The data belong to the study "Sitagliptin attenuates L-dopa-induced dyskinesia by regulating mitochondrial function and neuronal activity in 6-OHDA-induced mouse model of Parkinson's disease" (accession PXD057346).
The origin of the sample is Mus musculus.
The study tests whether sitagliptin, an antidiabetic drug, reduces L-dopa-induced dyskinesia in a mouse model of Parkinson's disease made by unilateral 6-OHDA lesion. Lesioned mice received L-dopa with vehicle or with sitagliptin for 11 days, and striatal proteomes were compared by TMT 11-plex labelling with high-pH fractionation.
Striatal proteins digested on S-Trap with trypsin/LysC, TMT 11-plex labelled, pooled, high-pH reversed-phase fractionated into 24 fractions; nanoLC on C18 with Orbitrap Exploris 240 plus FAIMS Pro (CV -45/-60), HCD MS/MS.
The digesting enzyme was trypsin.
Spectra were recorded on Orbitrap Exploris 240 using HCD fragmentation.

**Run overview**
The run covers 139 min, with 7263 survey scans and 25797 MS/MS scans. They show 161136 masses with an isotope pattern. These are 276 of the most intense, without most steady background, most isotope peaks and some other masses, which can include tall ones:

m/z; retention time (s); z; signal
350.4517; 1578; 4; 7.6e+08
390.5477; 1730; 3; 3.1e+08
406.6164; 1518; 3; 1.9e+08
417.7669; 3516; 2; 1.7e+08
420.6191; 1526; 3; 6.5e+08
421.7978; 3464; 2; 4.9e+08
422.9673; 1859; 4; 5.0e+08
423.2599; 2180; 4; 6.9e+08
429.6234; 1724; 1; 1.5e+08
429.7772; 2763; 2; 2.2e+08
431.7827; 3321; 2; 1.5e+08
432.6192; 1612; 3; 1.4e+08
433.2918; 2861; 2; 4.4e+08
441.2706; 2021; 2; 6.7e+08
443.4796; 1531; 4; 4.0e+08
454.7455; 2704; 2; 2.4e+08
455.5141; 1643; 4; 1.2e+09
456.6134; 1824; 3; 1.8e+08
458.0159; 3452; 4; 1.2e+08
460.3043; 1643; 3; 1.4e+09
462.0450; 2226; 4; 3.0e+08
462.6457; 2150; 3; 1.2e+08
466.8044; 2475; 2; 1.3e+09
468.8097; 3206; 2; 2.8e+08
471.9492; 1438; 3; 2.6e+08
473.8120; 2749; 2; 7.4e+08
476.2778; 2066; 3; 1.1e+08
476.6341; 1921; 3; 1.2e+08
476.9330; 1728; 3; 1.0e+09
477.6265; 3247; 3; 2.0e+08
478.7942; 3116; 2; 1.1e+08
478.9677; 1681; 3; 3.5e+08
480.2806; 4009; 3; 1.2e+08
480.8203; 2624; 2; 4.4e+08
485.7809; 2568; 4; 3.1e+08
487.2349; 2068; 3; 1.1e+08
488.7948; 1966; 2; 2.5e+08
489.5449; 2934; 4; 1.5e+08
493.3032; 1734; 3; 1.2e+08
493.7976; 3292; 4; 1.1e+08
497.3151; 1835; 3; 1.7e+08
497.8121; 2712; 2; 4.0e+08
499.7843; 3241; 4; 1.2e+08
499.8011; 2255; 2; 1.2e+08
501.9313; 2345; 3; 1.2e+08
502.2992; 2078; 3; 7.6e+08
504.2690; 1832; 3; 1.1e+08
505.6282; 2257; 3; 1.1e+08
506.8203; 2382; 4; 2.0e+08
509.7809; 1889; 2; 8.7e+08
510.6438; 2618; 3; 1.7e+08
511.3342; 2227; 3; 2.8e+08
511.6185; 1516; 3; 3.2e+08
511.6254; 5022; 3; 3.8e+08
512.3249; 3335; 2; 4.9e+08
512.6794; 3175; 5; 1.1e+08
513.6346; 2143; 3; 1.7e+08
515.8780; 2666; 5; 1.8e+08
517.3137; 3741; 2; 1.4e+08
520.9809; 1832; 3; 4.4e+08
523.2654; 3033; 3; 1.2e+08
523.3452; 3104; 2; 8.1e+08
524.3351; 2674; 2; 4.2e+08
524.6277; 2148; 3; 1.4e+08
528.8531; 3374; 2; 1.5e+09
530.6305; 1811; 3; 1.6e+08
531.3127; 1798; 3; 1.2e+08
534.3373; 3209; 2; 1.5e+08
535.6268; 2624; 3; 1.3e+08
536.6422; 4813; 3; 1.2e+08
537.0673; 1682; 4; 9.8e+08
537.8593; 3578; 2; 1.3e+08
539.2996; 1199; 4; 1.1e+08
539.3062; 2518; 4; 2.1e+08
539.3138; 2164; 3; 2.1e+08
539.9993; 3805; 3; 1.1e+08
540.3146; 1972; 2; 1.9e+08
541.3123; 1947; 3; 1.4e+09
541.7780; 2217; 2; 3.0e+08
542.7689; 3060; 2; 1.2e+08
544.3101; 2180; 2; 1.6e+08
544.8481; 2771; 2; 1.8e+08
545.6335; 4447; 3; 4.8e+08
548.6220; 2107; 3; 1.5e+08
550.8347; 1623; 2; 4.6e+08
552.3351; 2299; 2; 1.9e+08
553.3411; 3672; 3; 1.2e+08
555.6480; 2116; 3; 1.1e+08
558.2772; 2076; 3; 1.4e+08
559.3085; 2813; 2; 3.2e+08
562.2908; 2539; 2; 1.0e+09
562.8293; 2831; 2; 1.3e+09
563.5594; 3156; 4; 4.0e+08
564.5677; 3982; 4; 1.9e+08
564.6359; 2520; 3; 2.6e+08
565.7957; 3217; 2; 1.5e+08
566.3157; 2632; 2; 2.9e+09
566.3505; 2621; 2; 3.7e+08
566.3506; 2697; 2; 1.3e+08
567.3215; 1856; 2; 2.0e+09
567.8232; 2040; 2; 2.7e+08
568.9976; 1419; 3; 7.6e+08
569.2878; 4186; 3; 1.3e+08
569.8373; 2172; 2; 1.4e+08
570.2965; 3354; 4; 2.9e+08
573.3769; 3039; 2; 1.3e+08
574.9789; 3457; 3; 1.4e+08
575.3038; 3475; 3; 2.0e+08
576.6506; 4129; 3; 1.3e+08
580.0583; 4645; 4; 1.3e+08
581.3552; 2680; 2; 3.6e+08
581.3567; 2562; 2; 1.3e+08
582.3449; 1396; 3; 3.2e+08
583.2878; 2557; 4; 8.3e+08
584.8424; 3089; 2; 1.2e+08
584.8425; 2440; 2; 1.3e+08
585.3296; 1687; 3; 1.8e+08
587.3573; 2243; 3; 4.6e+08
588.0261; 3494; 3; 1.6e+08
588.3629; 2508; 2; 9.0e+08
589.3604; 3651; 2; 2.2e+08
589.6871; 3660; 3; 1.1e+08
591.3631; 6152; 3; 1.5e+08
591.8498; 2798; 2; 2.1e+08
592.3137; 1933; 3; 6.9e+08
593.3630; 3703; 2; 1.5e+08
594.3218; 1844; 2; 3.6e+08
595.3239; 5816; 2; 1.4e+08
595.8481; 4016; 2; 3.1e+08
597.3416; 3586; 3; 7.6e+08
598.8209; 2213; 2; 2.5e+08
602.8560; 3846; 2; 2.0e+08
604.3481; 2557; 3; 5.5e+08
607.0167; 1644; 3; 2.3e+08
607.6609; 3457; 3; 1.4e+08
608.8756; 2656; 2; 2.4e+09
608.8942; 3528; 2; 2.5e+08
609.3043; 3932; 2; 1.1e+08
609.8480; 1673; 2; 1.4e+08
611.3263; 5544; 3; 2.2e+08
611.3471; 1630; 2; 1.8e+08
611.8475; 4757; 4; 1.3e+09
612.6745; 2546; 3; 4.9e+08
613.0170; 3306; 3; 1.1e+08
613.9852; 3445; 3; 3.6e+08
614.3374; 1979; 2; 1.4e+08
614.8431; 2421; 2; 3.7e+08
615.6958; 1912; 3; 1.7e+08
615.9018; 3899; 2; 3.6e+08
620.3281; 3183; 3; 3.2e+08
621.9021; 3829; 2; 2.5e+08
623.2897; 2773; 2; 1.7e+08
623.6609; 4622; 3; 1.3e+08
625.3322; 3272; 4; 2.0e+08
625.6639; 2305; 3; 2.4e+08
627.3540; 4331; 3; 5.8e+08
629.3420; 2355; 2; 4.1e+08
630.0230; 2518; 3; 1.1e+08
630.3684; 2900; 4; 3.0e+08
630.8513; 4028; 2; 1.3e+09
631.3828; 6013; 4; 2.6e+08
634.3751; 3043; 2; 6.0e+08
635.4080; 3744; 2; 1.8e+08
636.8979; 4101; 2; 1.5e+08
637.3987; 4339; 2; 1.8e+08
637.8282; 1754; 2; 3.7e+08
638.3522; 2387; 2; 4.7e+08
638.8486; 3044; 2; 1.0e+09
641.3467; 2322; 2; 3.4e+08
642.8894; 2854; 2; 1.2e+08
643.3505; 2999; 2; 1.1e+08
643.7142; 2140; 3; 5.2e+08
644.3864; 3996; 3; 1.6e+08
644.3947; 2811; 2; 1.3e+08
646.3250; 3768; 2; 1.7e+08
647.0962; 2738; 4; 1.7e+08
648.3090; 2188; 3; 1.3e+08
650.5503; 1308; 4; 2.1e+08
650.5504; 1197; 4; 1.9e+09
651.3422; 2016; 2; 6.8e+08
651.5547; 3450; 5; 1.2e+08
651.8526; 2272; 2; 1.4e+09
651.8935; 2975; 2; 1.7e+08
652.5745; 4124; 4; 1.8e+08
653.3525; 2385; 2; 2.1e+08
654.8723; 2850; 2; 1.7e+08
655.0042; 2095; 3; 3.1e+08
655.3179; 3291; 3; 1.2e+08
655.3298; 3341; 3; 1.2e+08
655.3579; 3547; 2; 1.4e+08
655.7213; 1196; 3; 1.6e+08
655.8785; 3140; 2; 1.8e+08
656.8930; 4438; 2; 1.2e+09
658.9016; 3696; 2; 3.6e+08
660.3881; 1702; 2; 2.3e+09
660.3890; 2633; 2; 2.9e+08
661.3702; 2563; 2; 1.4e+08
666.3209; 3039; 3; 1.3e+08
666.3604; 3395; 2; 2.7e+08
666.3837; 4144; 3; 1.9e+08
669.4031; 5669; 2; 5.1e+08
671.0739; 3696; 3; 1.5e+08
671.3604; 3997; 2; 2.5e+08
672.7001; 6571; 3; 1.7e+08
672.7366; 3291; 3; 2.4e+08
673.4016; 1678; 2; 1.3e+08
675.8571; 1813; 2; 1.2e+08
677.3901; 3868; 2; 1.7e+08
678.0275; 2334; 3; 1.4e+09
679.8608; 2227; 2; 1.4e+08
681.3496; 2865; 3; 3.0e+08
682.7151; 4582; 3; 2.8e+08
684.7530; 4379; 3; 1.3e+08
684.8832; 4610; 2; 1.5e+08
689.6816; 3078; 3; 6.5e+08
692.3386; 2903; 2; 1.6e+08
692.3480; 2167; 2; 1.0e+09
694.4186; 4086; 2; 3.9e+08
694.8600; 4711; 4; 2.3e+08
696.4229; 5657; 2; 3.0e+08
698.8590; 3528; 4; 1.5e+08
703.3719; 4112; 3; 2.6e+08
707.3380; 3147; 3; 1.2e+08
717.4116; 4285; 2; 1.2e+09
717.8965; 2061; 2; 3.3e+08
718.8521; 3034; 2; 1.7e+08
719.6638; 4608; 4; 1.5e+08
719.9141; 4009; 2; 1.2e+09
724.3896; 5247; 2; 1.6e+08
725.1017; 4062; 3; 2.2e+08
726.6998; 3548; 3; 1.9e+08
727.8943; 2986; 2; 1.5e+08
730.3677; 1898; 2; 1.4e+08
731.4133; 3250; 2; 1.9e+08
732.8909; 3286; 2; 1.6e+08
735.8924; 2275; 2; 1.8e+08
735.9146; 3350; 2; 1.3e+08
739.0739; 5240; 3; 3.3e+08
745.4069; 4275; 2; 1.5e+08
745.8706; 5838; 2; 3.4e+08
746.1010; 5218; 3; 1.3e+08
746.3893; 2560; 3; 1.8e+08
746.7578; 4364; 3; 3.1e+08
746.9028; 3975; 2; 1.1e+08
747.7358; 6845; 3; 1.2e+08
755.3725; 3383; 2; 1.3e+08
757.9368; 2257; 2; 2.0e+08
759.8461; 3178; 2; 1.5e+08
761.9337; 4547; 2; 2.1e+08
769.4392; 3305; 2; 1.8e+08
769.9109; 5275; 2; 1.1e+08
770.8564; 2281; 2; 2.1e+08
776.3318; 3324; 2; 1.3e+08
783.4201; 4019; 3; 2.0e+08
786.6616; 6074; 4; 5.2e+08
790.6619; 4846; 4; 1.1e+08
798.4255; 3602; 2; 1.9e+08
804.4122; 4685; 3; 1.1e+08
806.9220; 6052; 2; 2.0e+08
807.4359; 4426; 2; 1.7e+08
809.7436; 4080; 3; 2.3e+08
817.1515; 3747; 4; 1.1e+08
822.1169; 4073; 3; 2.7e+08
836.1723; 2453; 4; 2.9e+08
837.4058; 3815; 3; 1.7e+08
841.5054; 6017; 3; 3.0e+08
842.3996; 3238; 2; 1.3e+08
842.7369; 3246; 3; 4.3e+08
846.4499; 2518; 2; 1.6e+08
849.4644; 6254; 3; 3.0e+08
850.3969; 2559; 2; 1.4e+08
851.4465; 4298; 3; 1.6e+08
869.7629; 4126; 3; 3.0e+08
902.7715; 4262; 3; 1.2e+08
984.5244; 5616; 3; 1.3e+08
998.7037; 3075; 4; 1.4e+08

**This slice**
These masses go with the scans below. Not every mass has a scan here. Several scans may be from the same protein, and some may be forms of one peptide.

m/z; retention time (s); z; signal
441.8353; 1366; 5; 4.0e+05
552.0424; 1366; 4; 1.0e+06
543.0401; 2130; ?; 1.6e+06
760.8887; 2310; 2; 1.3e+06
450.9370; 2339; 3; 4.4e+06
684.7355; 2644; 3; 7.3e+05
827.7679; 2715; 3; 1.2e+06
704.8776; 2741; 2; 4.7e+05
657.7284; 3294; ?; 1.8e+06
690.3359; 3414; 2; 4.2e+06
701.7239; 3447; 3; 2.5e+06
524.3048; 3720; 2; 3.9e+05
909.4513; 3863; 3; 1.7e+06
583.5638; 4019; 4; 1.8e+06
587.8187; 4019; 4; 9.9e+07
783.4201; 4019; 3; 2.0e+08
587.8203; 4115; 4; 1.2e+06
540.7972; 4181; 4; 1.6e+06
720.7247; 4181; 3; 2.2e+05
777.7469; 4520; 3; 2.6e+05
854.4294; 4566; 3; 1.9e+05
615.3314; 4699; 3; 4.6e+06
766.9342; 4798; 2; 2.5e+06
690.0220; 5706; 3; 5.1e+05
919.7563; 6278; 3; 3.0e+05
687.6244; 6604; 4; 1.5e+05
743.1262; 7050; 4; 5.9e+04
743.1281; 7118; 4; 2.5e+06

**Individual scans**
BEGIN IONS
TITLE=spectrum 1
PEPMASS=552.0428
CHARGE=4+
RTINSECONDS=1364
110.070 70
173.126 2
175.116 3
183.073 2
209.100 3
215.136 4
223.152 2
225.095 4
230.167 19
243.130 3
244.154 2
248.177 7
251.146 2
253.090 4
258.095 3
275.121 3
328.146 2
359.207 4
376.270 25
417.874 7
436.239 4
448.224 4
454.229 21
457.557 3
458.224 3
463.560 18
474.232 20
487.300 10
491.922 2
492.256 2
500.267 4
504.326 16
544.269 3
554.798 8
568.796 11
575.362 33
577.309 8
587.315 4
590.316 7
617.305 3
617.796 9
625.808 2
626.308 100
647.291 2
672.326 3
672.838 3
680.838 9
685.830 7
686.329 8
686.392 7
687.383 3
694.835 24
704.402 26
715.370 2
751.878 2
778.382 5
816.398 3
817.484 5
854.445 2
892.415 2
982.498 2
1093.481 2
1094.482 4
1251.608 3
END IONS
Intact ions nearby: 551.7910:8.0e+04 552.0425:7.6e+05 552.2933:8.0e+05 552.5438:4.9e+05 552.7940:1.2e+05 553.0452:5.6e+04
What each peak is:
110.070	imm. H
215.136	LE-CO internal
223.152	HL-CO internal
225.095	HD-CO internal
230.167	tag ion
243.130	LE internal
244.154	y2-NH3++
251.146	HL internal
253.090	HD internal
359.207	b1
376.270	y1
417.874	b8+++
436.239	b5++
463.560	b9+++
474.232	b2
487.300	y2-NH3
500.267	b6++
504.326	y2
544.269	b11+++
568.796	b7++
575.362	y3
587.315	b3
617.305	b8-H2O++
617.796	b8-NH3++
626.308	b8++
685.830	b9-H2O++
686.329	b9-NH3++
686.392	y4-H2O
687.383	y4-NH3
694.835	b9++
704.402	y4
715.370	b4
817.484	y5
854.445	b5-NH3
982.498	b6-NH3
1251.608	b8
Best hit: [TMT6plex]-EDLQRQHDHLEAQK[TMT6plex] [0.99]
From: Nucleobindin-2 (Nucb2, P81117)

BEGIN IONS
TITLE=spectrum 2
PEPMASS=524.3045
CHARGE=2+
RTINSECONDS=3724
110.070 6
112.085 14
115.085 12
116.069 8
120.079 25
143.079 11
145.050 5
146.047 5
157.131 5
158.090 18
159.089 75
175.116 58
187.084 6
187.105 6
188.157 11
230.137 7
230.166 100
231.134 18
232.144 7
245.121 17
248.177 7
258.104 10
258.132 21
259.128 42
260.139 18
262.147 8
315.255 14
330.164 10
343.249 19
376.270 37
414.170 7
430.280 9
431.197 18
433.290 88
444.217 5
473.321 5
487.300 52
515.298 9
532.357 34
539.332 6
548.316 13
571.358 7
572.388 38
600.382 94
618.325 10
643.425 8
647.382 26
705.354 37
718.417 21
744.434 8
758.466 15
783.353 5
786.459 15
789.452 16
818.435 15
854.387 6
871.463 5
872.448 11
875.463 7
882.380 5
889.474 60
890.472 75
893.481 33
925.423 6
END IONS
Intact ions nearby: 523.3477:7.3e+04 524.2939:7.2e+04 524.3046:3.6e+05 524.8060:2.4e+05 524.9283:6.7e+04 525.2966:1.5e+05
What each peak is:
112.085	imm. R-NH3
158.090	y1-NH3
159.089	imm. W
175.116	y1
230.166	tag ion
245.121	y2-NH3
262.147	y2
315.255	a1
343.249	b1
430.280	b2
431.197	y3-NH3
444.217	SGLW internal
487.300	b3
515.298	p-H2O++
572.388	a4
600.382	b4
618.325	y5
705.354	y6
758.466	a5
786.459	b5
Best hit: [TMT6plex]-LSGLWSR [0.99]
From: Torsin-1A-interacting protein 2 (Tor1aip2, Q8BYU6)

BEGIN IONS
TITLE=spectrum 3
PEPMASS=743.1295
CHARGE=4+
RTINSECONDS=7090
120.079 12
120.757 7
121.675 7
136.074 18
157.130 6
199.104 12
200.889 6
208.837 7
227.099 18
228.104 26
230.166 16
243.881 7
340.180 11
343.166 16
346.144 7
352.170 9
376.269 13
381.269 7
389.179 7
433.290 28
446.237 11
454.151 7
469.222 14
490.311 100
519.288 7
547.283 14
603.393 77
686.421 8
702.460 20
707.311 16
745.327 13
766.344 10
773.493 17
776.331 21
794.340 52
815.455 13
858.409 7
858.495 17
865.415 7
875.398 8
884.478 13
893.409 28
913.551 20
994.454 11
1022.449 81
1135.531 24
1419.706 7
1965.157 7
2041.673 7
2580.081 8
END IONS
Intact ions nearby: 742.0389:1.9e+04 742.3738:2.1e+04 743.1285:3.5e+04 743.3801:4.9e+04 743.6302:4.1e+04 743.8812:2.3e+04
What each peak is:
120.079	imm. F
199.104	PE-CO internal
227.099	PE internal
230.166	tag ion
340.180	EIP internal
376.269	y1
389.179	LGM[Oxidation]A internal
433.290	y2
446.237	b2
469.222	EIPE internal
490.311	y3
519.288	a3
547.283	b3
603.393	y4
702.460	y5
707.311	b4
745.327	PELEFE internal
766.344	a5
773.493	y6
776.331	b5-H2O
794.340	b5
865.415	a6
875.398	b6-H2O
893.409	b6
913.551	y8-CH4SO
994.454	a7
1022.449	b7
1135.531	b8
Best hit: [TMT6plex]-SETC[Carbamidomethyl]SVEIPELEFELGM[Oxidation]AVLGGK[TMT6plex] [0.99]
From: Zinc finger protein ZPR1 (Zpr1, Q62384)

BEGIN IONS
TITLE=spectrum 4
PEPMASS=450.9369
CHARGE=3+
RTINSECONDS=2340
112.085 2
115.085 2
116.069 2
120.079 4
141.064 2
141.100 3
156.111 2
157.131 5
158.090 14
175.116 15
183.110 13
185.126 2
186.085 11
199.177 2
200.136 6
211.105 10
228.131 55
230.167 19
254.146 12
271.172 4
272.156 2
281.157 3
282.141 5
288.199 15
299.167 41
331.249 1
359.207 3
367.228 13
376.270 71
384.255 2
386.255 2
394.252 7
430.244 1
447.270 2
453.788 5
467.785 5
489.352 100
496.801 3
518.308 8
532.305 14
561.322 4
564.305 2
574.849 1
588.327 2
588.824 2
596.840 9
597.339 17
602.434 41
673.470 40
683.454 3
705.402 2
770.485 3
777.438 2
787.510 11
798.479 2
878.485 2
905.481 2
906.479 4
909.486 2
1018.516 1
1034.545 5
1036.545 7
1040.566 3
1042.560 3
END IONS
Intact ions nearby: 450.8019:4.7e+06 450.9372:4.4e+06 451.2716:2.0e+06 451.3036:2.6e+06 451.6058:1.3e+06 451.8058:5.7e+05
What each peak is:
112.085	imm. R-NH3
120.079	imm. F
158.090	y1-NH3
175.116	y1
230.167	tag ion
271.172	y2-NH3
288.199	y2
359.207	b1
394.252	b3++
430.244	b2
467.785	b4++
496.801	y6++
532.305	b5++
564.305	y4
Best hit: [TMT6plex]-EAK[TMT6plex]FELR [0.99]
From: PALM2-AKAP2 fusion protein (Pakap, O54931)

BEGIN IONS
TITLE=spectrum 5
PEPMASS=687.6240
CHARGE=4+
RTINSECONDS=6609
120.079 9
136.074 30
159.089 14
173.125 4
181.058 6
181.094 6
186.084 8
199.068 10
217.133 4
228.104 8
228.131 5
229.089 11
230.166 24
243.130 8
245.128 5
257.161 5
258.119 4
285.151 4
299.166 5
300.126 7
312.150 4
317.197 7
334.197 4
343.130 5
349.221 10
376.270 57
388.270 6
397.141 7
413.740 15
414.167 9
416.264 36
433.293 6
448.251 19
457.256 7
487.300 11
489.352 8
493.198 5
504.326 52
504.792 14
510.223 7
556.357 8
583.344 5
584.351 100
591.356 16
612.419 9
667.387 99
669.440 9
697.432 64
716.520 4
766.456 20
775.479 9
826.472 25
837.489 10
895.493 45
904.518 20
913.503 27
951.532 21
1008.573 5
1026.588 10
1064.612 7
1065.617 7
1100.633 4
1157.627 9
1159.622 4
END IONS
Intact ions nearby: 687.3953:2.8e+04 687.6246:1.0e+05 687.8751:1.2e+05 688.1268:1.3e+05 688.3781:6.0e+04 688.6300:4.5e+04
What each peak is:
136.074	imm. Y
186.084	NA internal
217.133	LM-CO internal
228.131	LN internal
229.089	NN internal
230.166	tag ion
243.130	LE internal
245.128	LM internal
285.151	NAV internal
299.166	NAL internal
300.126	NNA internal
317.197	b1
334.197	y3++
343.130	NNN internal
376.270	y1
388.270	a2
414.167	NNNA internal
416.264	b2
487.300	y2-NH3
504.326	y2
556.357	a4
584.351	b4
667.387	y3
669.440	a5
697.432	b5
766.456	y4
826.472	b6
837.489	y5
895.493	b7-H2O
913.503	b7
951.532	y6
1008.573	b8-H2O
1026.588	b8
1064.612	y7
1065.617	y7 isotope
1157.627	b9
Best hit: [TMT6plex]-SVPALESLMLNNNALNAVYQK[TMT6plex] [0.99]
From: Leucine-rich repeat neuronal protein 1 (Lrrn1, Q61809)

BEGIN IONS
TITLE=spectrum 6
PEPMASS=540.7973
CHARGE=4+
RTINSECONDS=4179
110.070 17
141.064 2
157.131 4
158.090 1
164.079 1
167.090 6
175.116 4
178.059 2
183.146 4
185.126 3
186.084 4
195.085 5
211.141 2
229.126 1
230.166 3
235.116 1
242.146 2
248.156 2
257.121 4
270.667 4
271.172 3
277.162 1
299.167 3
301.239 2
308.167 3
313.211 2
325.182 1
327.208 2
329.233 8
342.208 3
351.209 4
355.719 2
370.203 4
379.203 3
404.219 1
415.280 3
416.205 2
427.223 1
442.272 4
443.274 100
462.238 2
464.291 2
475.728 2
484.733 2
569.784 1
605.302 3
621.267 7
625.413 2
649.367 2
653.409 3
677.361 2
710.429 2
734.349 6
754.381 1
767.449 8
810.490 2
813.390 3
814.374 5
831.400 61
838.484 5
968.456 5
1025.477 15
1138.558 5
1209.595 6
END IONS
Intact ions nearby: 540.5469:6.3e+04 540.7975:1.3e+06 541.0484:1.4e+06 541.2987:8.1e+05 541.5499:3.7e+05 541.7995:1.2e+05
What each peak is:
110.070	imm. H
157.131	AI-CO internal
158.090	y1-NH3
167.090	GH-CO internal
175.116	y1
183.146	PL-CO internal
185.126	AI internal
186.084	GGA internal
195.085	GH internal
211.141	PL internal
229.126	y2-NH3
230.166	tag ion
235.116	HP internal
242.146	GAI internal
299.167	LGGA internal
301.239	a1
308.167	LGH internal
325.182	NPL internal
329.233	b1
379.203	ALGH internal
404.219	y4
415.280	a2
416.205	y8++
443.274	b2
475.728	y9-H2O++
484.733	y9++
569.784	y11++
605.302	y12++
621.267	y6
625.413	a4
653.409	b4
710.429	b5
734.349	y7
754.381	y16++
767.449	b6
810.490	a7
813.390	y8-H2O
814.374	y8-NH3
831.400	y8
838.484	b7
968.456	y9
1025.477	y10
1138.558	y11
1209.595	y12
Best hit: [TMT6plex]-VNPLGGAIALGHPLGC[Carbamidomethyl]TGAR [0.99]
From: 3-ketoacyl-CoA thiolase A, peroxisomal (Acaa1a, Q921H8) (or a close relative)

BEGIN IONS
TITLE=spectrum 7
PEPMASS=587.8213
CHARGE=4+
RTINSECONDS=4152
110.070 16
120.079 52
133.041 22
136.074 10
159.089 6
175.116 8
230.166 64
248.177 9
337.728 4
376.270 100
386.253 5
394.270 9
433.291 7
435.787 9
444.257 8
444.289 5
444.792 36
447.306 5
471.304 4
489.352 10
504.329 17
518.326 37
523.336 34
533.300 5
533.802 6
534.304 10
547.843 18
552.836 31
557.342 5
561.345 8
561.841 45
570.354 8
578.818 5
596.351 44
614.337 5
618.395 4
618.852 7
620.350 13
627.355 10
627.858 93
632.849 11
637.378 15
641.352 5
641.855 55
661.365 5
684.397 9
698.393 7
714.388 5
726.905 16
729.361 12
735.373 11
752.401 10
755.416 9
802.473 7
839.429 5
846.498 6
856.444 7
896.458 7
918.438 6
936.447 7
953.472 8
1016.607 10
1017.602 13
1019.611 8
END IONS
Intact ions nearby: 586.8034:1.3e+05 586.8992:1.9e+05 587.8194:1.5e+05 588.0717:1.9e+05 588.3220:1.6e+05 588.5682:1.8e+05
What each peak is:
120.079	imm. F
133.041	imm. C(cam)
230.166	tag ion
337.728	b2++
376.270	y1
394.270	b3++
435.787	b4-H2O++
444.792	b4++
518.326	b5++
523.336	y2
552.836	b6-H2O++
561.841	b6++
620.350	y3-NH3
632.849	b7-H2O++
637.378	y3
641.855	b7++
698.393	b8++
726.905	b9++
735.373	y4-NH3
752.401	y4
755.416	b10++
839.429	y5
856.444	b12++
896.458	y6
936.447	y7-NH3
953.472	y7
Best hit: [TMT6plex]-SK[TMT6plex]LTFSC[Carbamidomethyl]LGGSDNFK[TMT6plex] [0.99]
From: Prostaglandin E synthase 3 (Ptges3, Q9R0Q7)

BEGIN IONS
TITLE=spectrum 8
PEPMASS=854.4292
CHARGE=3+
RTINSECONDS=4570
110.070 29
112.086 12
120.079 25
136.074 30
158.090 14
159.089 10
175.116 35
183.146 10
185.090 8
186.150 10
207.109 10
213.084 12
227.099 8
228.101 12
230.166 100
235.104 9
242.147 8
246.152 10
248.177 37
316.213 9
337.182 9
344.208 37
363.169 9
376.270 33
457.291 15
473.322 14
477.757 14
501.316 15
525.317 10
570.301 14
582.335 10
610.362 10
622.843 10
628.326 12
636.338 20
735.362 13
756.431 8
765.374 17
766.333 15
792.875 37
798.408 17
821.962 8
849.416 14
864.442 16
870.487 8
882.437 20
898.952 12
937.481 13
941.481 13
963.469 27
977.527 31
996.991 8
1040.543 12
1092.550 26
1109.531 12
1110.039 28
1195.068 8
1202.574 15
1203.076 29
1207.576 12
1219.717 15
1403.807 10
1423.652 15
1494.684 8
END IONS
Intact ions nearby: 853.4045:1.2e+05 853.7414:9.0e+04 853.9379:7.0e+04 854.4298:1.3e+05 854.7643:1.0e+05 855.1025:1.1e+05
What each peak is:
112.086	imm. R-NH3
136.074	imm. Y
158.090	y1-NH3
175.116	y1
227.099	PE internal
230.166	tag ion
242.147	IQ internal
316.213	a1
344.208	b1
477.757	b6++
570.301	b3
636.338	y5
735.362	b11++
765.374	y6
792.875	b12++
798.408	b5
849.416	b13++
864.442	y7
882.437	y15++
898.952	b14++
937.481	b6-NH3
963.469	b15++
977.527	y8
1092.550	y9
1109.531	y19++
1110.039	y19++ isotope
1207.576	y10
1423.652	y12
1494.684	y13
Best hit: [TMT6plex]-NPELDRIASEDDLVEIQGYR [0.99]
From: Mitofusin-1 (Mfn1, Q811U4)

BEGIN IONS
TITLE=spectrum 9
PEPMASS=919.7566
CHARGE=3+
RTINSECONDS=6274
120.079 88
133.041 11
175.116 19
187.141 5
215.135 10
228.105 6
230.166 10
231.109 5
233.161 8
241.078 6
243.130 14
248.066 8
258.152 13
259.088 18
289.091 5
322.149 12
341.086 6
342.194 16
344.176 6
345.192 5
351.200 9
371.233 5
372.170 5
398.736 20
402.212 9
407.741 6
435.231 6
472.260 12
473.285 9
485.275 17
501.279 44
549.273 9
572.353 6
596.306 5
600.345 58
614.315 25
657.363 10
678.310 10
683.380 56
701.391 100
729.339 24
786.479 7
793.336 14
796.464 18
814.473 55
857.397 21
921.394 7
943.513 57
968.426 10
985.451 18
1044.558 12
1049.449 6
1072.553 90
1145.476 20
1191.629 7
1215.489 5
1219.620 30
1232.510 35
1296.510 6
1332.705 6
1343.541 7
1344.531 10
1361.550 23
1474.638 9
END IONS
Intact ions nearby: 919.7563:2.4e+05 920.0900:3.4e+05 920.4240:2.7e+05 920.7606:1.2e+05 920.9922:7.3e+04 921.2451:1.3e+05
What each peak is:
120.079	imm. F
133.041	imm. C(cam)
175.116	y1
187.141	TI-CO internal
215.135	TI internal
230.166	tag ion
241.078	EE-H2O internal
243.130	IE internal
248.066	SC[Carbamidomethyl] internal
258.152	y2-CH4SO
259.088	EE internal
289.091	C[Carbamidomethyl]Q internal
322.149	y2
344.176	TIE internal
345.192	b1
371.233	y3-CH4SO
372.170	IEE internal
402.212	b2
435.231	y3
473.285	a3
485.275	y4-CH4SO
501.279	b3
549.273	y4
572.353	a4
600.345	b4
614.315	y5-CH4SO
678.310	y5
683.380	b5-H2O
701.391	b5
729.339	y6-CH4SO
786.479	a6
793.336	y6
796.464	b6-H2O
814.473	b6
857.397	y7-CH4SO
921.394	y7
943.513	b7
985.451	y8-CH4SO
1044.558	a8
1049.449	y8
1072.553	b8
1145.476	y9-CH4SO
1191.629	a9
1219.620	b9
1232.510	y10-CH4SO
1296.510	y10
1332.705	b10
1361.550	y11-CH4SO
1474.638	y12-CH4SO
Best hit: [TMT6plex]-DGVVTIEEFIESC[Carbamidomethyl]QQDENIM[Oxidation]R [0.99]
From: A-type potassium channel modulatory protein KCNIP2 (Kcnip2, Q9JJ69)

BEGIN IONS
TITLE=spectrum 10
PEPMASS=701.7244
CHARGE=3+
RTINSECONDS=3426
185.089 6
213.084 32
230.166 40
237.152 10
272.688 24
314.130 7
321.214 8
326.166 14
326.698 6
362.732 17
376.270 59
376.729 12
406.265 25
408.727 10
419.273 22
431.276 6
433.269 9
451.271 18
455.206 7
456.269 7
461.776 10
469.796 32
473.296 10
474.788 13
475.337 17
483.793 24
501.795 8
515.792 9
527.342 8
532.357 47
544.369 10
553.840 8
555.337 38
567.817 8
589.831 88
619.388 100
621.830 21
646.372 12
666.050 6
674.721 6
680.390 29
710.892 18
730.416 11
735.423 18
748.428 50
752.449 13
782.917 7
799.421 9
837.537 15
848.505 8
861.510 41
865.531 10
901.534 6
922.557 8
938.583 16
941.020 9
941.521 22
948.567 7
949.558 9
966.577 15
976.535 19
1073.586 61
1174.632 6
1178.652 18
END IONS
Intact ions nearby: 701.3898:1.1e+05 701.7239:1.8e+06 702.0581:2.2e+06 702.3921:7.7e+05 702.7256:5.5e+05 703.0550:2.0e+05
What each peak is:
185.089	PD-CO internal
213.084	PD internal
230.166	tag ion
237.152	b2++
314.130	TPD internal
326.166	PDL internal
326.698	b4-NH3++
376.270	y1
408.727	b5++
455.206	PDLE internal
456.269	b2-NH3
473.296	b2
475.337	y2
515.792	b7++
532.357	y3
544.369	a3
555.337	b3-NH3
619.388	y4
621.830	b9++
680.390	p-CH4SO+++
730.416	y5-H2O
748.428	y5
752.449	b5-CH4SO
799.421	b5-NH3
861.510	y6
865.531	b6-CH4SO
966.577	b7-CH4SO
976.535	y7
1073.586	y8
1174.632	y9
1178.652	b9-CH4SO
Best hit: [TMT6plex]-SRVPM[Oxidation]ITPDLESGVK[TMT6plex] [0.99]
From: Plexin-A2 (Plxna2, P70207)

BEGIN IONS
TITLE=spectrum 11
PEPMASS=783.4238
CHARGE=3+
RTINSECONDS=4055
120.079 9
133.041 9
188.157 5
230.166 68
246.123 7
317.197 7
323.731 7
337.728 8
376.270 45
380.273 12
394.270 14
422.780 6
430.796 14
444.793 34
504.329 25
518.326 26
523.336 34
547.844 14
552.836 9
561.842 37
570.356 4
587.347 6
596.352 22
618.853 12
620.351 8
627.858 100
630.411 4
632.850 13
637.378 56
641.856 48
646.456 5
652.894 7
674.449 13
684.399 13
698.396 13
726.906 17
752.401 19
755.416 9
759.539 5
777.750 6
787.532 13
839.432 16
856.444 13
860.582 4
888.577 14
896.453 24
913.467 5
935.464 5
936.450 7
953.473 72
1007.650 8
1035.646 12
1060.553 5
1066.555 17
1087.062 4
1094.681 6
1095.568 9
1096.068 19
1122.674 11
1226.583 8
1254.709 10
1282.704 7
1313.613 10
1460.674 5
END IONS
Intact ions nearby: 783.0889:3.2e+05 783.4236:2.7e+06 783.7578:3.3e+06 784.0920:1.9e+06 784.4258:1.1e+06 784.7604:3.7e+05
The same neutral mass as scan 7, in a different charge state, but 2 min earlier. Recurring here: that scan's b12++, y1, y2, y3, y4, y5, y6 and y7.
What each peak is:
120.079	imm. F
133.041	imm. C(cam)
230.166	tag ion
317.197	b1
337.728	b2++
376.270	y1
394.270	b3++
444.793	b4++
518.326	b5++
523.336	y2
552.836	b6-H2O++
561.842	b6++
620.351	y3-NH3
632.850	b7-H2O++
637.378	y3
641.856	b7++
646.456	a2
674.449	b2
698.396	b8++
726.906	b9++
752.401	y4
755.416	b10++
759.539	a3
777.750	p-NH3+++
787.532	b3
839.432	y5
856.444	b12++
860.582	a4
888.577	b4
896.453	y6
913.467	b13++
935.464	y7-H2O
936.450	y7-NH3
953.473	y7
1007.650	a5
1035.646	b5
1066.555	y8
1094.681	a6
1122.674	b6
1226.583	y9
1254.709	a7
1282.704	b7
1313.613	y10
1460.674	y11
Best hit: [TMT6plex]-SK[TMT6plex]LTFSC[Carbamidomethyl]LGGSDNFK[TMT6plex] [0.99]
From: Prostaglandin E synthase 3 (Ptges3, Q9R0Q7)

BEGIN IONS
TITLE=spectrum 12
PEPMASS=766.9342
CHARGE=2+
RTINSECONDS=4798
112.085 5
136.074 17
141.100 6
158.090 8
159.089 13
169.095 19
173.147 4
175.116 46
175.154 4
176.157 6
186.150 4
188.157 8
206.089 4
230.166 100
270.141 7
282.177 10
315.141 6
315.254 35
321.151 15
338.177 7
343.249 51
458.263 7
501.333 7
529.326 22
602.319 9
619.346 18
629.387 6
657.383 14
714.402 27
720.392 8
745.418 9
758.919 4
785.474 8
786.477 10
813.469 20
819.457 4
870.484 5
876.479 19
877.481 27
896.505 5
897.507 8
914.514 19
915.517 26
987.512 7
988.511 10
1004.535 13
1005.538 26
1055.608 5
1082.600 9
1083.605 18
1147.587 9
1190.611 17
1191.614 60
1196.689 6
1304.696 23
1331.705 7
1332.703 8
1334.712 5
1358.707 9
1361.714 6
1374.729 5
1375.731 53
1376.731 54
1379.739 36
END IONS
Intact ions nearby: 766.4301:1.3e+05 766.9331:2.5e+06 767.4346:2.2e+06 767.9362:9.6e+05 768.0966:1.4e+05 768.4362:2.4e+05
What each peak is:
112.085	imm. R-NH3
136.074	imm. Y
141.100	PA-CO internal
158.090	y1-NH3
159.089	imm. W
169.095	PA internal
175.116	y1
230.166	tag ion
270.141	TPA internal
282.177	PAI internal
315.141	WQ internal
315.254	a1
321.151	y2-NH3
338.177	y2
343.249	b1
501.333	a2
529.326	b2
602.319	y5-NH3
619.346	y5
629.387	a3
657.383	b3
714.402	b4
720.392	y6
785.474	a5
813.469	b5
819.457	y7
876.479	y8
896.505	b6-H2O
914.514	b6
987.512	y9-NH3
1004.535	y9
1082.600	b8
1190.611	y10
Best hit: [TMT6plex]-LWQGVTPAIYR [0.99]
From: Mitochondrial uncoupling protein 4 (Slc25a27, Q9D6D0)

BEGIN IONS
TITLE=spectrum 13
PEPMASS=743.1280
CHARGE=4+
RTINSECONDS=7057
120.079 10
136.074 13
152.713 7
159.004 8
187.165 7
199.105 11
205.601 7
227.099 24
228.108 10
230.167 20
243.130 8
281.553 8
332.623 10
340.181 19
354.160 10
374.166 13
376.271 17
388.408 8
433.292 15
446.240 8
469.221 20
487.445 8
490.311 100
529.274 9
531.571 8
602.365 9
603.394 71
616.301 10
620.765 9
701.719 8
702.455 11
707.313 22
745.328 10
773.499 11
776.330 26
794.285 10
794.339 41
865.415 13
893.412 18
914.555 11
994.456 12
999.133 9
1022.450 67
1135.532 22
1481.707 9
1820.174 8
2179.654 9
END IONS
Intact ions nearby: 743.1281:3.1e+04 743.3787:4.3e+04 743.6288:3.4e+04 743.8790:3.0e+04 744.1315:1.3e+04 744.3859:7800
Same precursor as scan 3. Recurring here: scan 3's b7, b8, y1, y2, y3, y4, y5 and y6.
What each peak is:
120.079	imm. F
199.105	PE-CO internal
227.099	PE internal
230.167	tag ion
243.130	EI internal
340.181	EIP internal
376.271	y1
433.292	y2
446.240	b2
469.221	EIPE internal
490.311	y3
529.274	b3-H2O
603.394	y4
702.455	y5
707.313	b4
745.328	PELEFE internal
773.499	y6
776.330	b5-H2O
794.339	b5
865.415	a6
893.412	b6
994.456	a7
1022.450	b7
1135.532	b8
Best hit: [TMT6plex]-SETC[Carbamidomethyl]SVEIPELEFELGM[Oxidation]AVLGGK[TMT6plex] [0.90]
From: Zinc finger protein ZPR1 (Zpr1, Q62384)

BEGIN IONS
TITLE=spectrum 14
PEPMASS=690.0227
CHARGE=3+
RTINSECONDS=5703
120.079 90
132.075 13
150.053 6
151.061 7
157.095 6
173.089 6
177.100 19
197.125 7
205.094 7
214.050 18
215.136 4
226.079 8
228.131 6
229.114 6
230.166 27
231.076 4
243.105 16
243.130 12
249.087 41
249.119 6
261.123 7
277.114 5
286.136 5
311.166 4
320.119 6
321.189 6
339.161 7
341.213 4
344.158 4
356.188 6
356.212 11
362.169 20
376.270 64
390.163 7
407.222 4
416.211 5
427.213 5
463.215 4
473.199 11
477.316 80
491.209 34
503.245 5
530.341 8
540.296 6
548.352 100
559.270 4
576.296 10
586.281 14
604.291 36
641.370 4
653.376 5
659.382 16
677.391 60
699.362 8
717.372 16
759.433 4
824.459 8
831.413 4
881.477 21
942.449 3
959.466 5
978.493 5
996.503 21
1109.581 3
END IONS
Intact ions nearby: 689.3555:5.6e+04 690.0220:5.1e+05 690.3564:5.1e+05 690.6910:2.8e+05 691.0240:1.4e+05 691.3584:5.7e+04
What each peak is:
120.079	imm. F
173.089	AT internal
177.100	GF-CO internal
205.094	GF internal
215.136	LE-CO internal
228.131	LN internal
229.114	LD internal
230.166	tag ion
231.076	b2-H2O
243.105	NQ internal
243.130	LE internal
249.087	b2
249.119	FE-CO internal
261.123	M[Oxidation]L internal
277.114	FE internal
286.136	LDG internal
320.119	DGF internal
341.213	LLN internal
344.158	b3-H2O
356.188	LNQ internal
356.212	LEL internal
362.169	b3
376.270	y1
390.163	M[Oxidation]LE internal
427.213	b4-CH4SO
463.215	a4
473.199	b4-H2O
477.316	y2
491.209	b4
503.245	M[Oxidation]LEL internal
530.341	y3-H2O
540.296	b5-CH4SO
548.352	y3
576.296	a5
586.281	b5-H2O
604.291	b5
653.376	b6-CH4SO
659.382	y4-H2O
677.391	y4
699.362	b6-H2O
717.372	b6
824.459	y5
831.413	b7
881.477	y6
942.449	b8-NH3
959.466	b8
978.493	y7-H2O
996.503	y7
1109.581	y8
Best hit: TM[Oxidation]LELLNQLDGFEATK[TMT6plex] [0.99]
From: 26S proteasome regulatory subunit 8 (Psmc5, P62196)

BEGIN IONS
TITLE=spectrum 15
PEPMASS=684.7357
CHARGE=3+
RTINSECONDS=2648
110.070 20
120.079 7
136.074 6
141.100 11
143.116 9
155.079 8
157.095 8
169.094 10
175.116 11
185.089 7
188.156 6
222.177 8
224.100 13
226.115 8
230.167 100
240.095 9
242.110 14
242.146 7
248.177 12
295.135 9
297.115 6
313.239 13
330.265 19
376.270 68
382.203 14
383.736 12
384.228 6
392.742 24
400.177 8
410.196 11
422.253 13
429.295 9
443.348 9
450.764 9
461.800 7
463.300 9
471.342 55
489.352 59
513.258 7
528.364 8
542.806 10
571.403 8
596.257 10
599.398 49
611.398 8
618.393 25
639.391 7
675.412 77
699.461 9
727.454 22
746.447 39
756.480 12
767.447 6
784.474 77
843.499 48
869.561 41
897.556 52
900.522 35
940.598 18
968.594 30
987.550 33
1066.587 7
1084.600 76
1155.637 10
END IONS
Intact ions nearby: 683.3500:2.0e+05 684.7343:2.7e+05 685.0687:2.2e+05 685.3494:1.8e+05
What each peak is:
141.100	AP-CO internal
155.079	GP internal
157.095	PS-CO internal
169.094	AP internal
185.089	PS internal
224.100	PSG-H2O internal
226.115	GPA internal
230.167	tag ion
242.110	PSG internal
242.146	LQ internal
330.265	a1
376.270	y1
383.736	b5-H2O++
384.228	b5-NH3++
392.742	b5++
410.196	PSGPA internal
422.253	y6++
443.348	a2
450.764	y7++
471.342	b2
489.352	y2
542.806	y9++
571.403	a3
599.398	b3
618.393	y3
675.412	y4
699.461	a4
727.454	b4
746.447	y5
756.480	a5
767.447	b5-NH3
784.474	b5
843.499	y6
869.561	a6
897.556	b6
900.522	y7
940.598	a7
968.594	b7
987.550	y8
1066.587	y9-H2O
1084.600	y9
1155.637	y10
Best hit: K[TMT6plex]LQQGIAPSGPAGELK[TMT6plex] [0.98]
From: Nucleobindin-2 (Nucb2, P81117)

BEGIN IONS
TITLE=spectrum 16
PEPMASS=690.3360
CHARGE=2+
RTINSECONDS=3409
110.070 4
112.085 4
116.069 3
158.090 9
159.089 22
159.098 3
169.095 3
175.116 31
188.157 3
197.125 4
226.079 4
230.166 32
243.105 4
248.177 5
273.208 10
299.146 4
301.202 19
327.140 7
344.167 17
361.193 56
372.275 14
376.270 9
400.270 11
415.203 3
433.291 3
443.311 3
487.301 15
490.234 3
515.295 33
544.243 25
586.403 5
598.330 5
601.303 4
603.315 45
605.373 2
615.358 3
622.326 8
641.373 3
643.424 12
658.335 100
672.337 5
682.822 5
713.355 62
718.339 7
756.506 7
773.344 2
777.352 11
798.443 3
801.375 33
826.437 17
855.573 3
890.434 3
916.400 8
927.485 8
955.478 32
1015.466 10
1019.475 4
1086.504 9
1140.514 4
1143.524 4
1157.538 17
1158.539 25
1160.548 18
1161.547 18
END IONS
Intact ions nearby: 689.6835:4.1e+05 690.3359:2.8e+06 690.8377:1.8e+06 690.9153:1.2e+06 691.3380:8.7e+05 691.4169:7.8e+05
What each peak is:
112.085	imm. R-NH3
158.090	y1-NH3
159.089	imm. W
175.116	y1
230.166	tag ion
273.208	a1
301.202	b1
344.167	y2-NH3
361.193	y2
372.275	a2
400.270	b2
487.301	a3
490.234	y3
515.295	b3
598.330	b4-CH4SO
603.315	y4
658.335	p-CH4SO++
713.355	b5-CH4SO
718.339	y5
777.352	b5
801.375	y6-CH4SO
826.437	b6-CH4SO
890.434	b6
916.400	y7-CH4SO
955.478	b7-CH4SO
1015.466	y8-CH4SO
1019.475	b7
Best hit: [TMT6plex]-AVDM[Oxidation]DLEWR [0.99]
From: Plexin-A2 (Plxna2, P70207)

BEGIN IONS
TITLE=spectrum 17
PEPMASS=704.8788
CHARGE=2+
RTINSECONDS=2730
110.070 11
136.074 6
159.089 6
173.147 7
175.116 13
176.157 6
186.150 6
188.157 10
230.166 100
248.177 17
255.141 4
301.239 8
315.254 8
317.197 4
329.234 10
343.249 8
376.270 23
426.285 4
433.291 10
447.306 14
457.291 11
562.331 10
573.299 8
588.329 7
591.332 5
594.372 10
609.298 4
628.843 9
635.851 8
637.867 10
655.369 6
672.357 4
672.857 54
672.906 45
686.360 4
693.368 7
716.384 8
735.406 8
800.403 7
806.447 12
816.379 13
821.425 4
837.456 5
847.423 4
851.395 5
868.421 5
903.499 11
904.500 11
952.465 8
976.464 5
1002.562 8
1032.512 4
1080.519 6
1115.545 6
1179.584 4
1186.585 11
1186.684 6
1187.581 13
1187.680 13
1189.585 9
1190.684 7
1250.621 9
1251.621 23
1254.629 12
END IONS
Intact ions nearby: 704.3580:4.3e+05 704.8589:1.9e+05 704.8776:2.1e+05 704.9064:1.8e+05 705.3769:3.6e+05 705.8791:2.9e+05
What each peak is:
230.166	tag ion
301.239	a1
329.234	b1
376.270	y1
433.291	y2
457.291	b2
562.331	y3
588.329	b3
693.368	y4
716.384	b4
821.425	y5
847.423	b5
952.465	y6
976.464	b6
1080.519	y7
Best hit: [TMT6plex]-VQMQMEGK[TMT6plex] [0.99]
From: Mitochondrial uncoupling protein 4 (Slc25a27, Q9D6D0)

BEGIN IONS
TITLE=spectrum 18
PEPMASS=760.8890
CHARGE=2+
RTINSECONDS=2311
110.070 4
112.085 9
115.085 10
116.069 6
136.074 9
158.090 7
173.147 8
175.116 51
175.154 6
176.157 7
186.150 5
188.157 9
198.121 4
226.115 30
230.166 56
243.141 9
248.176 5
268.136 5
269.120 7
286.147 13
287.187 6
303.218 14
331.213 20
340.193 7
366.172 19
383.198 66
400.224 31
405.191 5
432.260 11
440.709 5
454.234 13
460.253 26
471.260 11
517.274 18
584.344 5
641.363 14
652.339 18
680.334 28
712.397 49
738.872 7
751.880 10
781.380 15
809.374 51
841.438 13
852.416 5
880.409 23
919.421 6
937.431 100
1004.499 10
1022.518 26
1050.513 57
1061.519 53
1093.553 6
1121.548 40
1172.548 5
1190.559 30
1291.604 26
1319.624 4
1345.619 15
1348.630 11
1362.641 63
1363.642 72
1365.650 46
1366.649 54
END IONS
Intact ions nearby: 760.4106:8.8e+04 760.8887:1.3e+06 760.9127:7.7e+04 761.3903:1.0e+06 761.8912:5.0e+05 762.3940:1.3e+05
What each peak is:
112.085	imm. R-NH3
136.074	imm. Y
158.090	y1-NH3
175.116	y1
198.121	PQ-CO internal
226.115	PQ internal
230.166	tag ion
286.147	y2-NH3
303.218	a1
331.213	b1
383.198	y3-NH3
400.224	y3
432.260	a2
454.234	y4-NH3
460.253	b2
471.260	y4
517.274	b3
584.344	y5
641.363	y6
652.339	a4
680.334	b4
712.397	y7
751.880	p-H2O++
781.380	a5
809.374	b5
841.438	y8
852.416	a6
880.409	b6
919.421	b7-H2O
937.431	b7
1004.499	y9
1022.518	a8
1050.513	b8
1061.519	y10
1093.553	a9
1121.548	b9
1172.548	y11-H2O
1190.559	y11
Best hit: [TMT6plex]-TEGYEAGLAPQR [0.99]
From: Zinc finger protein ZPR1 (Zpr1, Q62384)

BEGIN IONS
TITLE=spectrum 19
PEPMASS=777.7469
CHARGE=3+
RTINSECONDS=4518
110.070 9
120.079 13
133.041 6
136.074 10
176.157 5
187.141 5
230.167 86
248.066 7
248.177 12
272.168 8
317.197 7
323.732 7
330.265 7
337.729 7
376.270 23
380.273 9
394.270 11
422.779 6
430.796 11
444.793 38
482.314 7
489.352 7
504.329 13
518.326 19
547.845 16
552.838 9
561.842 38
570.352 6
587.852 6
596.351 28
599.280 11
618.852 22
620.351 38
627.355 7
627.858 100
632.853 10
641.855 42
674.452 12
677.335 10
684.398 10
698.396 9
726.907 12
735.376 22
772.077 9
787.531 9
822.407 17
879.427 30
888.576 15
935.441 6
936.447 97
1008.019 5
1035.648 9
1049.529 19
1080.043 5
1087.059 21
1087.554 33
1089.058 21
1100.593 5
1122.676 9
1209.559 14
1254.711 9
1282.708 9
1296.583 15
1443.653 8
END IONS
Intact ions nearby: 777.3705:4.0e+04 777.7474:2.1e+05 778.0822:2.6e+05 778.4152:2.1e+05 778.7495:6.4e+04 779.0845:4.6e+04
Against scan 11, the neutral mass is about 17.03 Da lighter. The peaks in common include that scan's b5++, b6, b6++, b7, b7++, b8++, b9++ and y1. Shifted by that mass: scan 11's y3 to 620.351, y4 to 735.376, y5 to 822.407, y6 to 879.427, y7 to 936.447.
What each peak is:
120.079	imm. F
133.041	imm. C(cam)
230.167	tag ion
248.066	SC[Carbamidomethyl] internal
317.197	b1
337.729	b2++
376.270	y1
394.270	b3++
444.793	b4++
518.326	b5++
552.838	b6-H2O++
561.842	b6++
620.351	y3
632.853	b7-H2O++
641.855	b7++
674.452	b2
698.396	b8++
726.907	b9++
735.376	y4
772.077	p-NH3+++
787.531	b3
822.407	y5
879.427	y6
888.576	b4
936.447	y7
1008.019	y14++
1035.648	b5
1049.529	y8
1122.676	b6
1209.559	y9
1254.711	a7
1282.708	b7
1296.583	y10
1443.653	y11
Best hit: [TMT6plex]-SK[TMT6plex]LTFSC[Carbamidomethyl]LGGSDN[Ammonia-loss]FK[TMT6plex] [0.75]
From: Prostaglandin E synthase 3 (Ptges3, Q9R0Q7), if the peptide is right

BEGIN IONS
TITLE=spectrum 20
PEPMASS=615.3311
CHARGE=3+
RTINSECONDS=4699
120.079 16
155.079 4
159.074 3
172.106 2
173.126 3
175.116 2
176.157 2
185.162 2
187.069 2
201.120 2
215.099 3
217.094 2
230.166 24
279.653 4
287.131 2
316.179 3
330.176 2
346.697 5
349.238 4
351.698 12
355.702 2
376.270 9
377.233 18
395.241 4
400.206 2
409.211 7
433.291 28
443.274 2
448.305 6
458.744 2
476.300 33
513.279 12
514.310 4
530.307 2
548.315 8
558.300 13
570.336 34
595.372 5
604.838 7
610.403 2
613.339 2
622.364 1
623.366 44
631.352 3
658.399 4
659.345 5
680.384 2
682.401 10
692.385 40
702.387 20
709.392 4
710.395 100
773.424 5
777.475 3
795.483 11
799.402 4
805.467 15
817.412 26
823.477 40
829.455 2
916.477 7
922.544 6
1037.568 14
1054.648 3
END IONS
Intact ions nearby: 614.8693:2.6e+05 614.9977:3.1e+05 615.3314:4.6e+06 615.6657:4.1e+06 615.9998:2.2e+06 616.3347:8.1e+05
What each peak is: nothing assigned
Best hit: no reliable match

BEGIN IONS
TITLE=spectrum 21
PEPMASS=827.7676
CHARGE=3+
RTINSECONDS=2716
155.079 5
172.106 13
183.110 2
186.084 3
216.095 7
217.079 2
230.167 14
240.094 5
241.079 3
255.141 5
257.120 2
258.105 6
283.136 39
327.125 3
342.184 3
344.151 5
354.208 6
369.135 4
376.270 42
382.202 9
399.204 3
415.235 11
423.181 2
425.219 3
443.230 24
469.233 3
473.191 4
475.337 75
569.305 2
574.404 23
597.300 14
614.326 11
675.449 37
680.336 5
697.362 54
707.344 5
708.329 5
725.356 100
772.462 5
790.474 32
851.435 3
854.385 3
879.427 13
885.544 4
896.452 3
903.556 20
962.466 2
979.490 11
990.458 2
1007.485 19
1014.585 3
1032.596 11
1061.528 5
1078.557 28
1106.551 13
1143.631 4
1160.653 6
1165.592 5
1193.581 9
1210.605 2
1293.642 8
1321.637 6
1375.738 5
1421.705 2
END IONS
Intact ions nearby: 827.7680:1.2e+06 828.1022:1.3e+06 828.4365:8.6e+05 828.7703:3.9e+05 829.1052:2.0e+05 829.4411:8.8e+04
What each peak is:
155.079	PG internal
186.084	GQ internal
216.095	SQ internal
217.079	DT internal
230.167	tag ion
240.094	QE-H2O internal
257.120	QQ internal
258.105	QE internal
283.136	PGQ internal
342.184	b4
344.151	SQQ internal
376.270	y1
382.202	PGQV internal
415.235	a5
425.219	b5-H2O
443.230	b5
469.233	PGQVS internal
473.191	SQQE internal
475.337	y2
569.305	a7
574.404	y3
597.300	b7
675.449	y4
697.362	a8
707.344	b8-H2O
708.329	b8-NH3
725.356	b8
772.462	y5-H2O
790.474	y5
851.435	a10
879.427	b10
885.544	y6-H2O
903.556	y6
979.490	a11
990.458	b11-NH3
1007.485	b11
1014.585	y7-H2O
1032.596	y7
1078.557	a12
1106.551	b12
1143.631	y8-NH3
1160.653	y8
1165.592	a13
1193.581	b13
1293.642	a14
1321.637	b14
1375.738	y10
Best hit: RGAGTPGQPGQVSQQELDTVVK[TMT6plex] [0.99]
From: Protein ERGIC-53 (Lman1, Q9D0F3)

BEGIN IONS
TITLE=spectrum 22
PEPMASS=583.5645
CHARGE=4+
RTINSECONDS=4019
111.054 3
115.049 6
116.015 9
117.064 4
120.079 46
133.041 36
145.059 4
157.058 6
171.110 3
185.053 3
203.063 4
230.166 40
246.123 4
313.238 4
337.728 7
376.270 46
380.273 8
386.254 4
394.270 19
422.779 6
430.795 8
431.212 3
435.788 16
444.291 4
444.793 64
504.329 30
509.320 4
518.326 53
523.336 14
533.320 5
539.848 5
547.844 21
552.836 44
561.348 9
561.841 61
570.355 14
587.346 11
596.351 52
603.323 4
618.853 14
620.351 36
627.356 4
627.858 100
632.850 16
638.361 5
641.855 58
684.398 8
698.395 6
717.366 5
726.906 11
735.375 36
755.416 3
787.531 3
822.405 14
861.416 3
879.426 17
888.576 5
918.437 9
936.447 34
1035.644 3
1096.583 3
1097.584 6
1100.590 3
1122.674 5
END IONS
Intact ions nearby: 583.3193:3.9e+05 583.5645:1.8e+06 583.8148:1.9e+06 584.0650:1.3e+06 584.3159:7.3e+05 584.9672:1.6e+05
Compared with scan 11, the neutral mass is about 17.02 Da lighter. Recurring here: scan 11's b6, b6++, b7++, b8++, b9++, b10++, y1 and y2. Moved by the same mass: that scan's y3 to 620.351, y4 to 735.375, y5 to 822.405, y6 to 879.426, y7 to 936.447.
What each peak is:
115.049	GG internal
117.064	GS-CO internal
120.079	imm. F
133.041	imm. C(cam)
145.059	GS internal
171.110	LG internal
185.053	SD-H2O internal
203.063	SD internal
230.166	tag ion
337.728	b2++
376.270	y1
394.270	b3++
431.212	y6-H2O++
435.788	b4-H2O++
444.793	b4++
509.320	b5-H2O++
518.326	b5++
523.336	y2
552.836	b6-H2O++
561.841	b6++
603.323	y3-NH3
620.351	y3
632.850	b7-H2O++
641.855	b7++
698.395	b8++
717.366	y4-H2O
726.906	b9++
735.375	y4
755.416	b10++
787.531	b3
822.405	y5
861.416	y6-H2O
879.426	y6
888.576	b4
918.437	y7-H2O
936.447	y7
1035.644	b5
1122.674	b6
Best hit: [TMT6plex]-SK[TMT6plex]LTFSC[Carbamidomethyl]LGGSDN[Ammonia-loss]FK[TMT6plex] [0.75]
From: Prostaglandin E synthase 3 (Ptges3, Q9R0Q7), if the peptide is right

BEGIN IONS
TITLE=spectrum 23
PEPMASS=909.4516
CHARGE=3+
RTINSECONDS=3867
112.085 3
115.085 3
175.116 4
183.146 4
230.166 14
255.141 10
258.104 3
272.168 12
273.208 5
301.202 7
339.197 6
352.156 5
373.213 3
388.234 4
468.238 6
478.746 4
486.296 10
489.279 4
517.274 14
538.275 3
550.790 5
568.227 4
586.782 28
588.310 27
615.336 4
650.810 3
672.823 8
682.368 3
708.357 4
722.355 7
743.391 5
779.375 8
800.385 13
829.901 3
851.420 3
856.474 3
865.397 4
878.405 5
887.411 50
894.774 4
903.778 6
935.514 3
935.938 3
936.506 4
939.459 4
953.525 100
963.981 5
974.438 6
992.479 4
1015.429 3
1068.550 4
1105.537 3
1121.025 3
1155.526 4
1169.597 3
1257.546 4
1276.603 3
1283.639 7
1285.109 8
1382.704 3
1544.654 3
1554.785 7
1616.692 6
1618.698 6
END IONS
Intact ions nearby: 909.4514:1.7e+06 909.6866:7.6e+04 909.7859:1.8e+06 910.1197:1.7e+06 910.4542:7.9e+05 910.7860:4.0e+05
What each peak is:
112.085	imm. R-NH3
175.116	y1
230.166	tag ion
255.141	y2-NH3
258.104	QE internal
272.168	y2
273.208	a1
301.202	b1
339.197	PLQ internal
373.213	y3
388.234	b2
468.238	PLQE internal
478.746	b7++
486.296	y4
489.279	a3
517.274	b3
586.782	b9++
588.310	b4
615.336	y5
672.823	b11++
682.368	PLQELT internal
722.355	b12++
743.391	y6
779.375	b13++
800.385	b6
829.901	b14++
856.474	y7
878.405	b15-H2O++
887.411	b15++
903.778	p-NH3+++
935.514	y8-H2O
935.938	b16++
936.506	y8-NH3
939.459	b7-NH3
953.525	y8
963.981	y17++
992.479	b17++
1068.550	y9
1105.537	y20++
1121.025	b19++
1155.526	b9-NH3
1169.597	y10
1283.639	y11
1382.704	y12
1554.785	y14
Best hit: [TMT6plex]-ASEAPDRTDATVNTDPLQELTPR [0.99]
From: KN motif and ankyrin repeat domain-containing protein 4 (Kank4, Q6P9J5)

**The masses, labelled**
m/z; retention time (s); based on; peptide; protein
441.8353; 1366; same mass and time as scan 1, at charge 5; [TMT6plex]-EDLQRQHDHLEAQK[TMT6plex]; Nucb2
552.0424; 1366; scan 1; [TMT6plex]-EDLQRQHDHLEAQK[TMT6plex]; Nucb2
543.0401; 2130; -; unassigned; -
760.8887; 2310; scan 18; [TMT6plex]-TEGYEAGLAPQR; Zpr1
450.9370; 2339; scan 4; [TMT6plex]-EAK[TMT6plex]FELR; Pakap
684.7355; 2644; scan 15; K[TMT6plex]LQQGIAPSGPAGELK[TMT6plex]; Nucb2
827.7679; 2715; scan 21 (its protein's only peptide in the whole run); RGAGTPGQPGQVSQQELDTVVK[TMT6plex]; Lman1 (rests on one peptide)
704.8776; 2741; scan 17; [TMT6plex]-VQMQMEGK[TMT6plex]; Slc25a27
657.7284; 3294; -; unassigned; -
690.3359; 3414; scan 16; [TMT6plex]-AVDM[Oxidation]DLEWR; Plxna2
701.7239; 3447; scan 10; [TMT6plex]-SRVPM[Oxidation]ITPDLESGVK[TMT6plex]; Plxna2
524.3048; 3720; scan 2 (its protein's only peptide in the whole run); [TMT6plex]-LSGLWSR; Tor1aip2 (rests on one peptide)
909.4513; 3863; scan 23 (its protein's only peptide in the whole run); [TMT6plex]-ASEAPDRTDATVNTDPLQELTPR; Kank4 (rests on one peptide)
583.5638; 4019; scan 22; [TMT6plex]-SK[TMT6plex]LTFSC[Carbamidomethyl]LGGSDN[Ammonia-loss]FK[TMT6plex] (uncertain); Ptges3, if the peptide is right
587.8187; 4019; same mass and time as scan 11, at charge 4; [TMT6plex]-SK[TMT6plex]LTFSC[Carbamidomethyl]LGGSDNFK[TMT6plex]; Ptges3
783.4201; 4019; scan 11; [TMT6plex]-SK[TMT6plex]LTFSC[Carbamidomethyl]LGGSDNFK[TMT6plex]; Ptges3
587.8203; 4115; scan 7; [TMT6plex]-SK[TMT6plex]LTFSC[Carbamidomethyl]LGGSDNFK[TMT6plex]; Ptges3
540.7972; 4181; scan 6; [TMT6plex]-VNPLGGAIALGHPLGC[Carbamidomethyl]TGAR; Acaa1a (or a close relative)
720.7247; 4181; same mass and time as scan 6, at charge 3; [TMT6plex]-VNPLGGAIALGHPLGC[Carbamidomethyl]TGAR; Acaa1a (or a close relative)
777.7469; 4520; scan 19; [TMT6plex]-SK[TMT6plex]LTFSC[Carbamidomethyl]LGGSDN[Ammonia-loss]FK[TMT6plex] (uncertain); Ptges3, if the peptide is right
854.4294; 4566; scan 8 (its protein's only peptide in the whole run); [TMT6plex]-NPELDRIASEDDLVEIQGYR; Mfn1 (rests on one peptide)
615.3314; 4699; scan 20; unassigned; -
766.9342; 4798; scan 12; [TMT6plex]-LWQGVTPAIYR; Slc25a27
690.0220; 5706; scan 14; TM[Oxidation]LELLNQLDGFEATK[TMT6plex]; Psmc5
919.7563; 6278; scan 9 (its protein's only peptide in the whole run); [TMT6plex]-DGVVTIEEFIESC[Carbamidomethyl]QQDENIM[Oxidation]R; Kcnip2 (rests on one peptide)
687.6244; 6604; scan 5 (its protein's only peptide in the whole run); [TMT6plex]-SVPALESLMLNNNALNAVYQK[TMT6plex]; Lrrn1 (rests on one peptide)
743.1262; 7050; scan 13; [TMT6plex]-SETC[Carbamidomethyl]SVEIPELEFELGM[Oxidation]AVLGGK[TMT6plex]; Zpr1
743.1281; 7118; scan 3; [TMT6plex]-SETC[Carbamidomethyl]SVEIPELEFELGM[Oxidation]AVLGGK[TMT6plex]; Zpr1

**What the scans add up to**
- Scans 1 and 15: 2 peptides of Nucleobindin-2 (Nucb2, P81117). These scans cover residues 373-386 and 400-415 of its 420 residues.
- Scans 3, 13 and 18: 2 peptides of Zinc finger protein ZPR1 (Zpr1, Q62384). These scans cover residues 328-350 and 448-459 of its 459 residues.
- Scans 10 and 16: 2 peptides of Plexin-A2 (Plxna2, P70207). These scans cover residues 1548-1556 and 1636-1650 of its 1894 residues.
- Scans 12 and 17: 2 peptides of Mitochondrial uncoupling protein 4 (Slc25a27, Q9D6D0). These scans cover residues 86-96 and 152-159 of its 322 residues.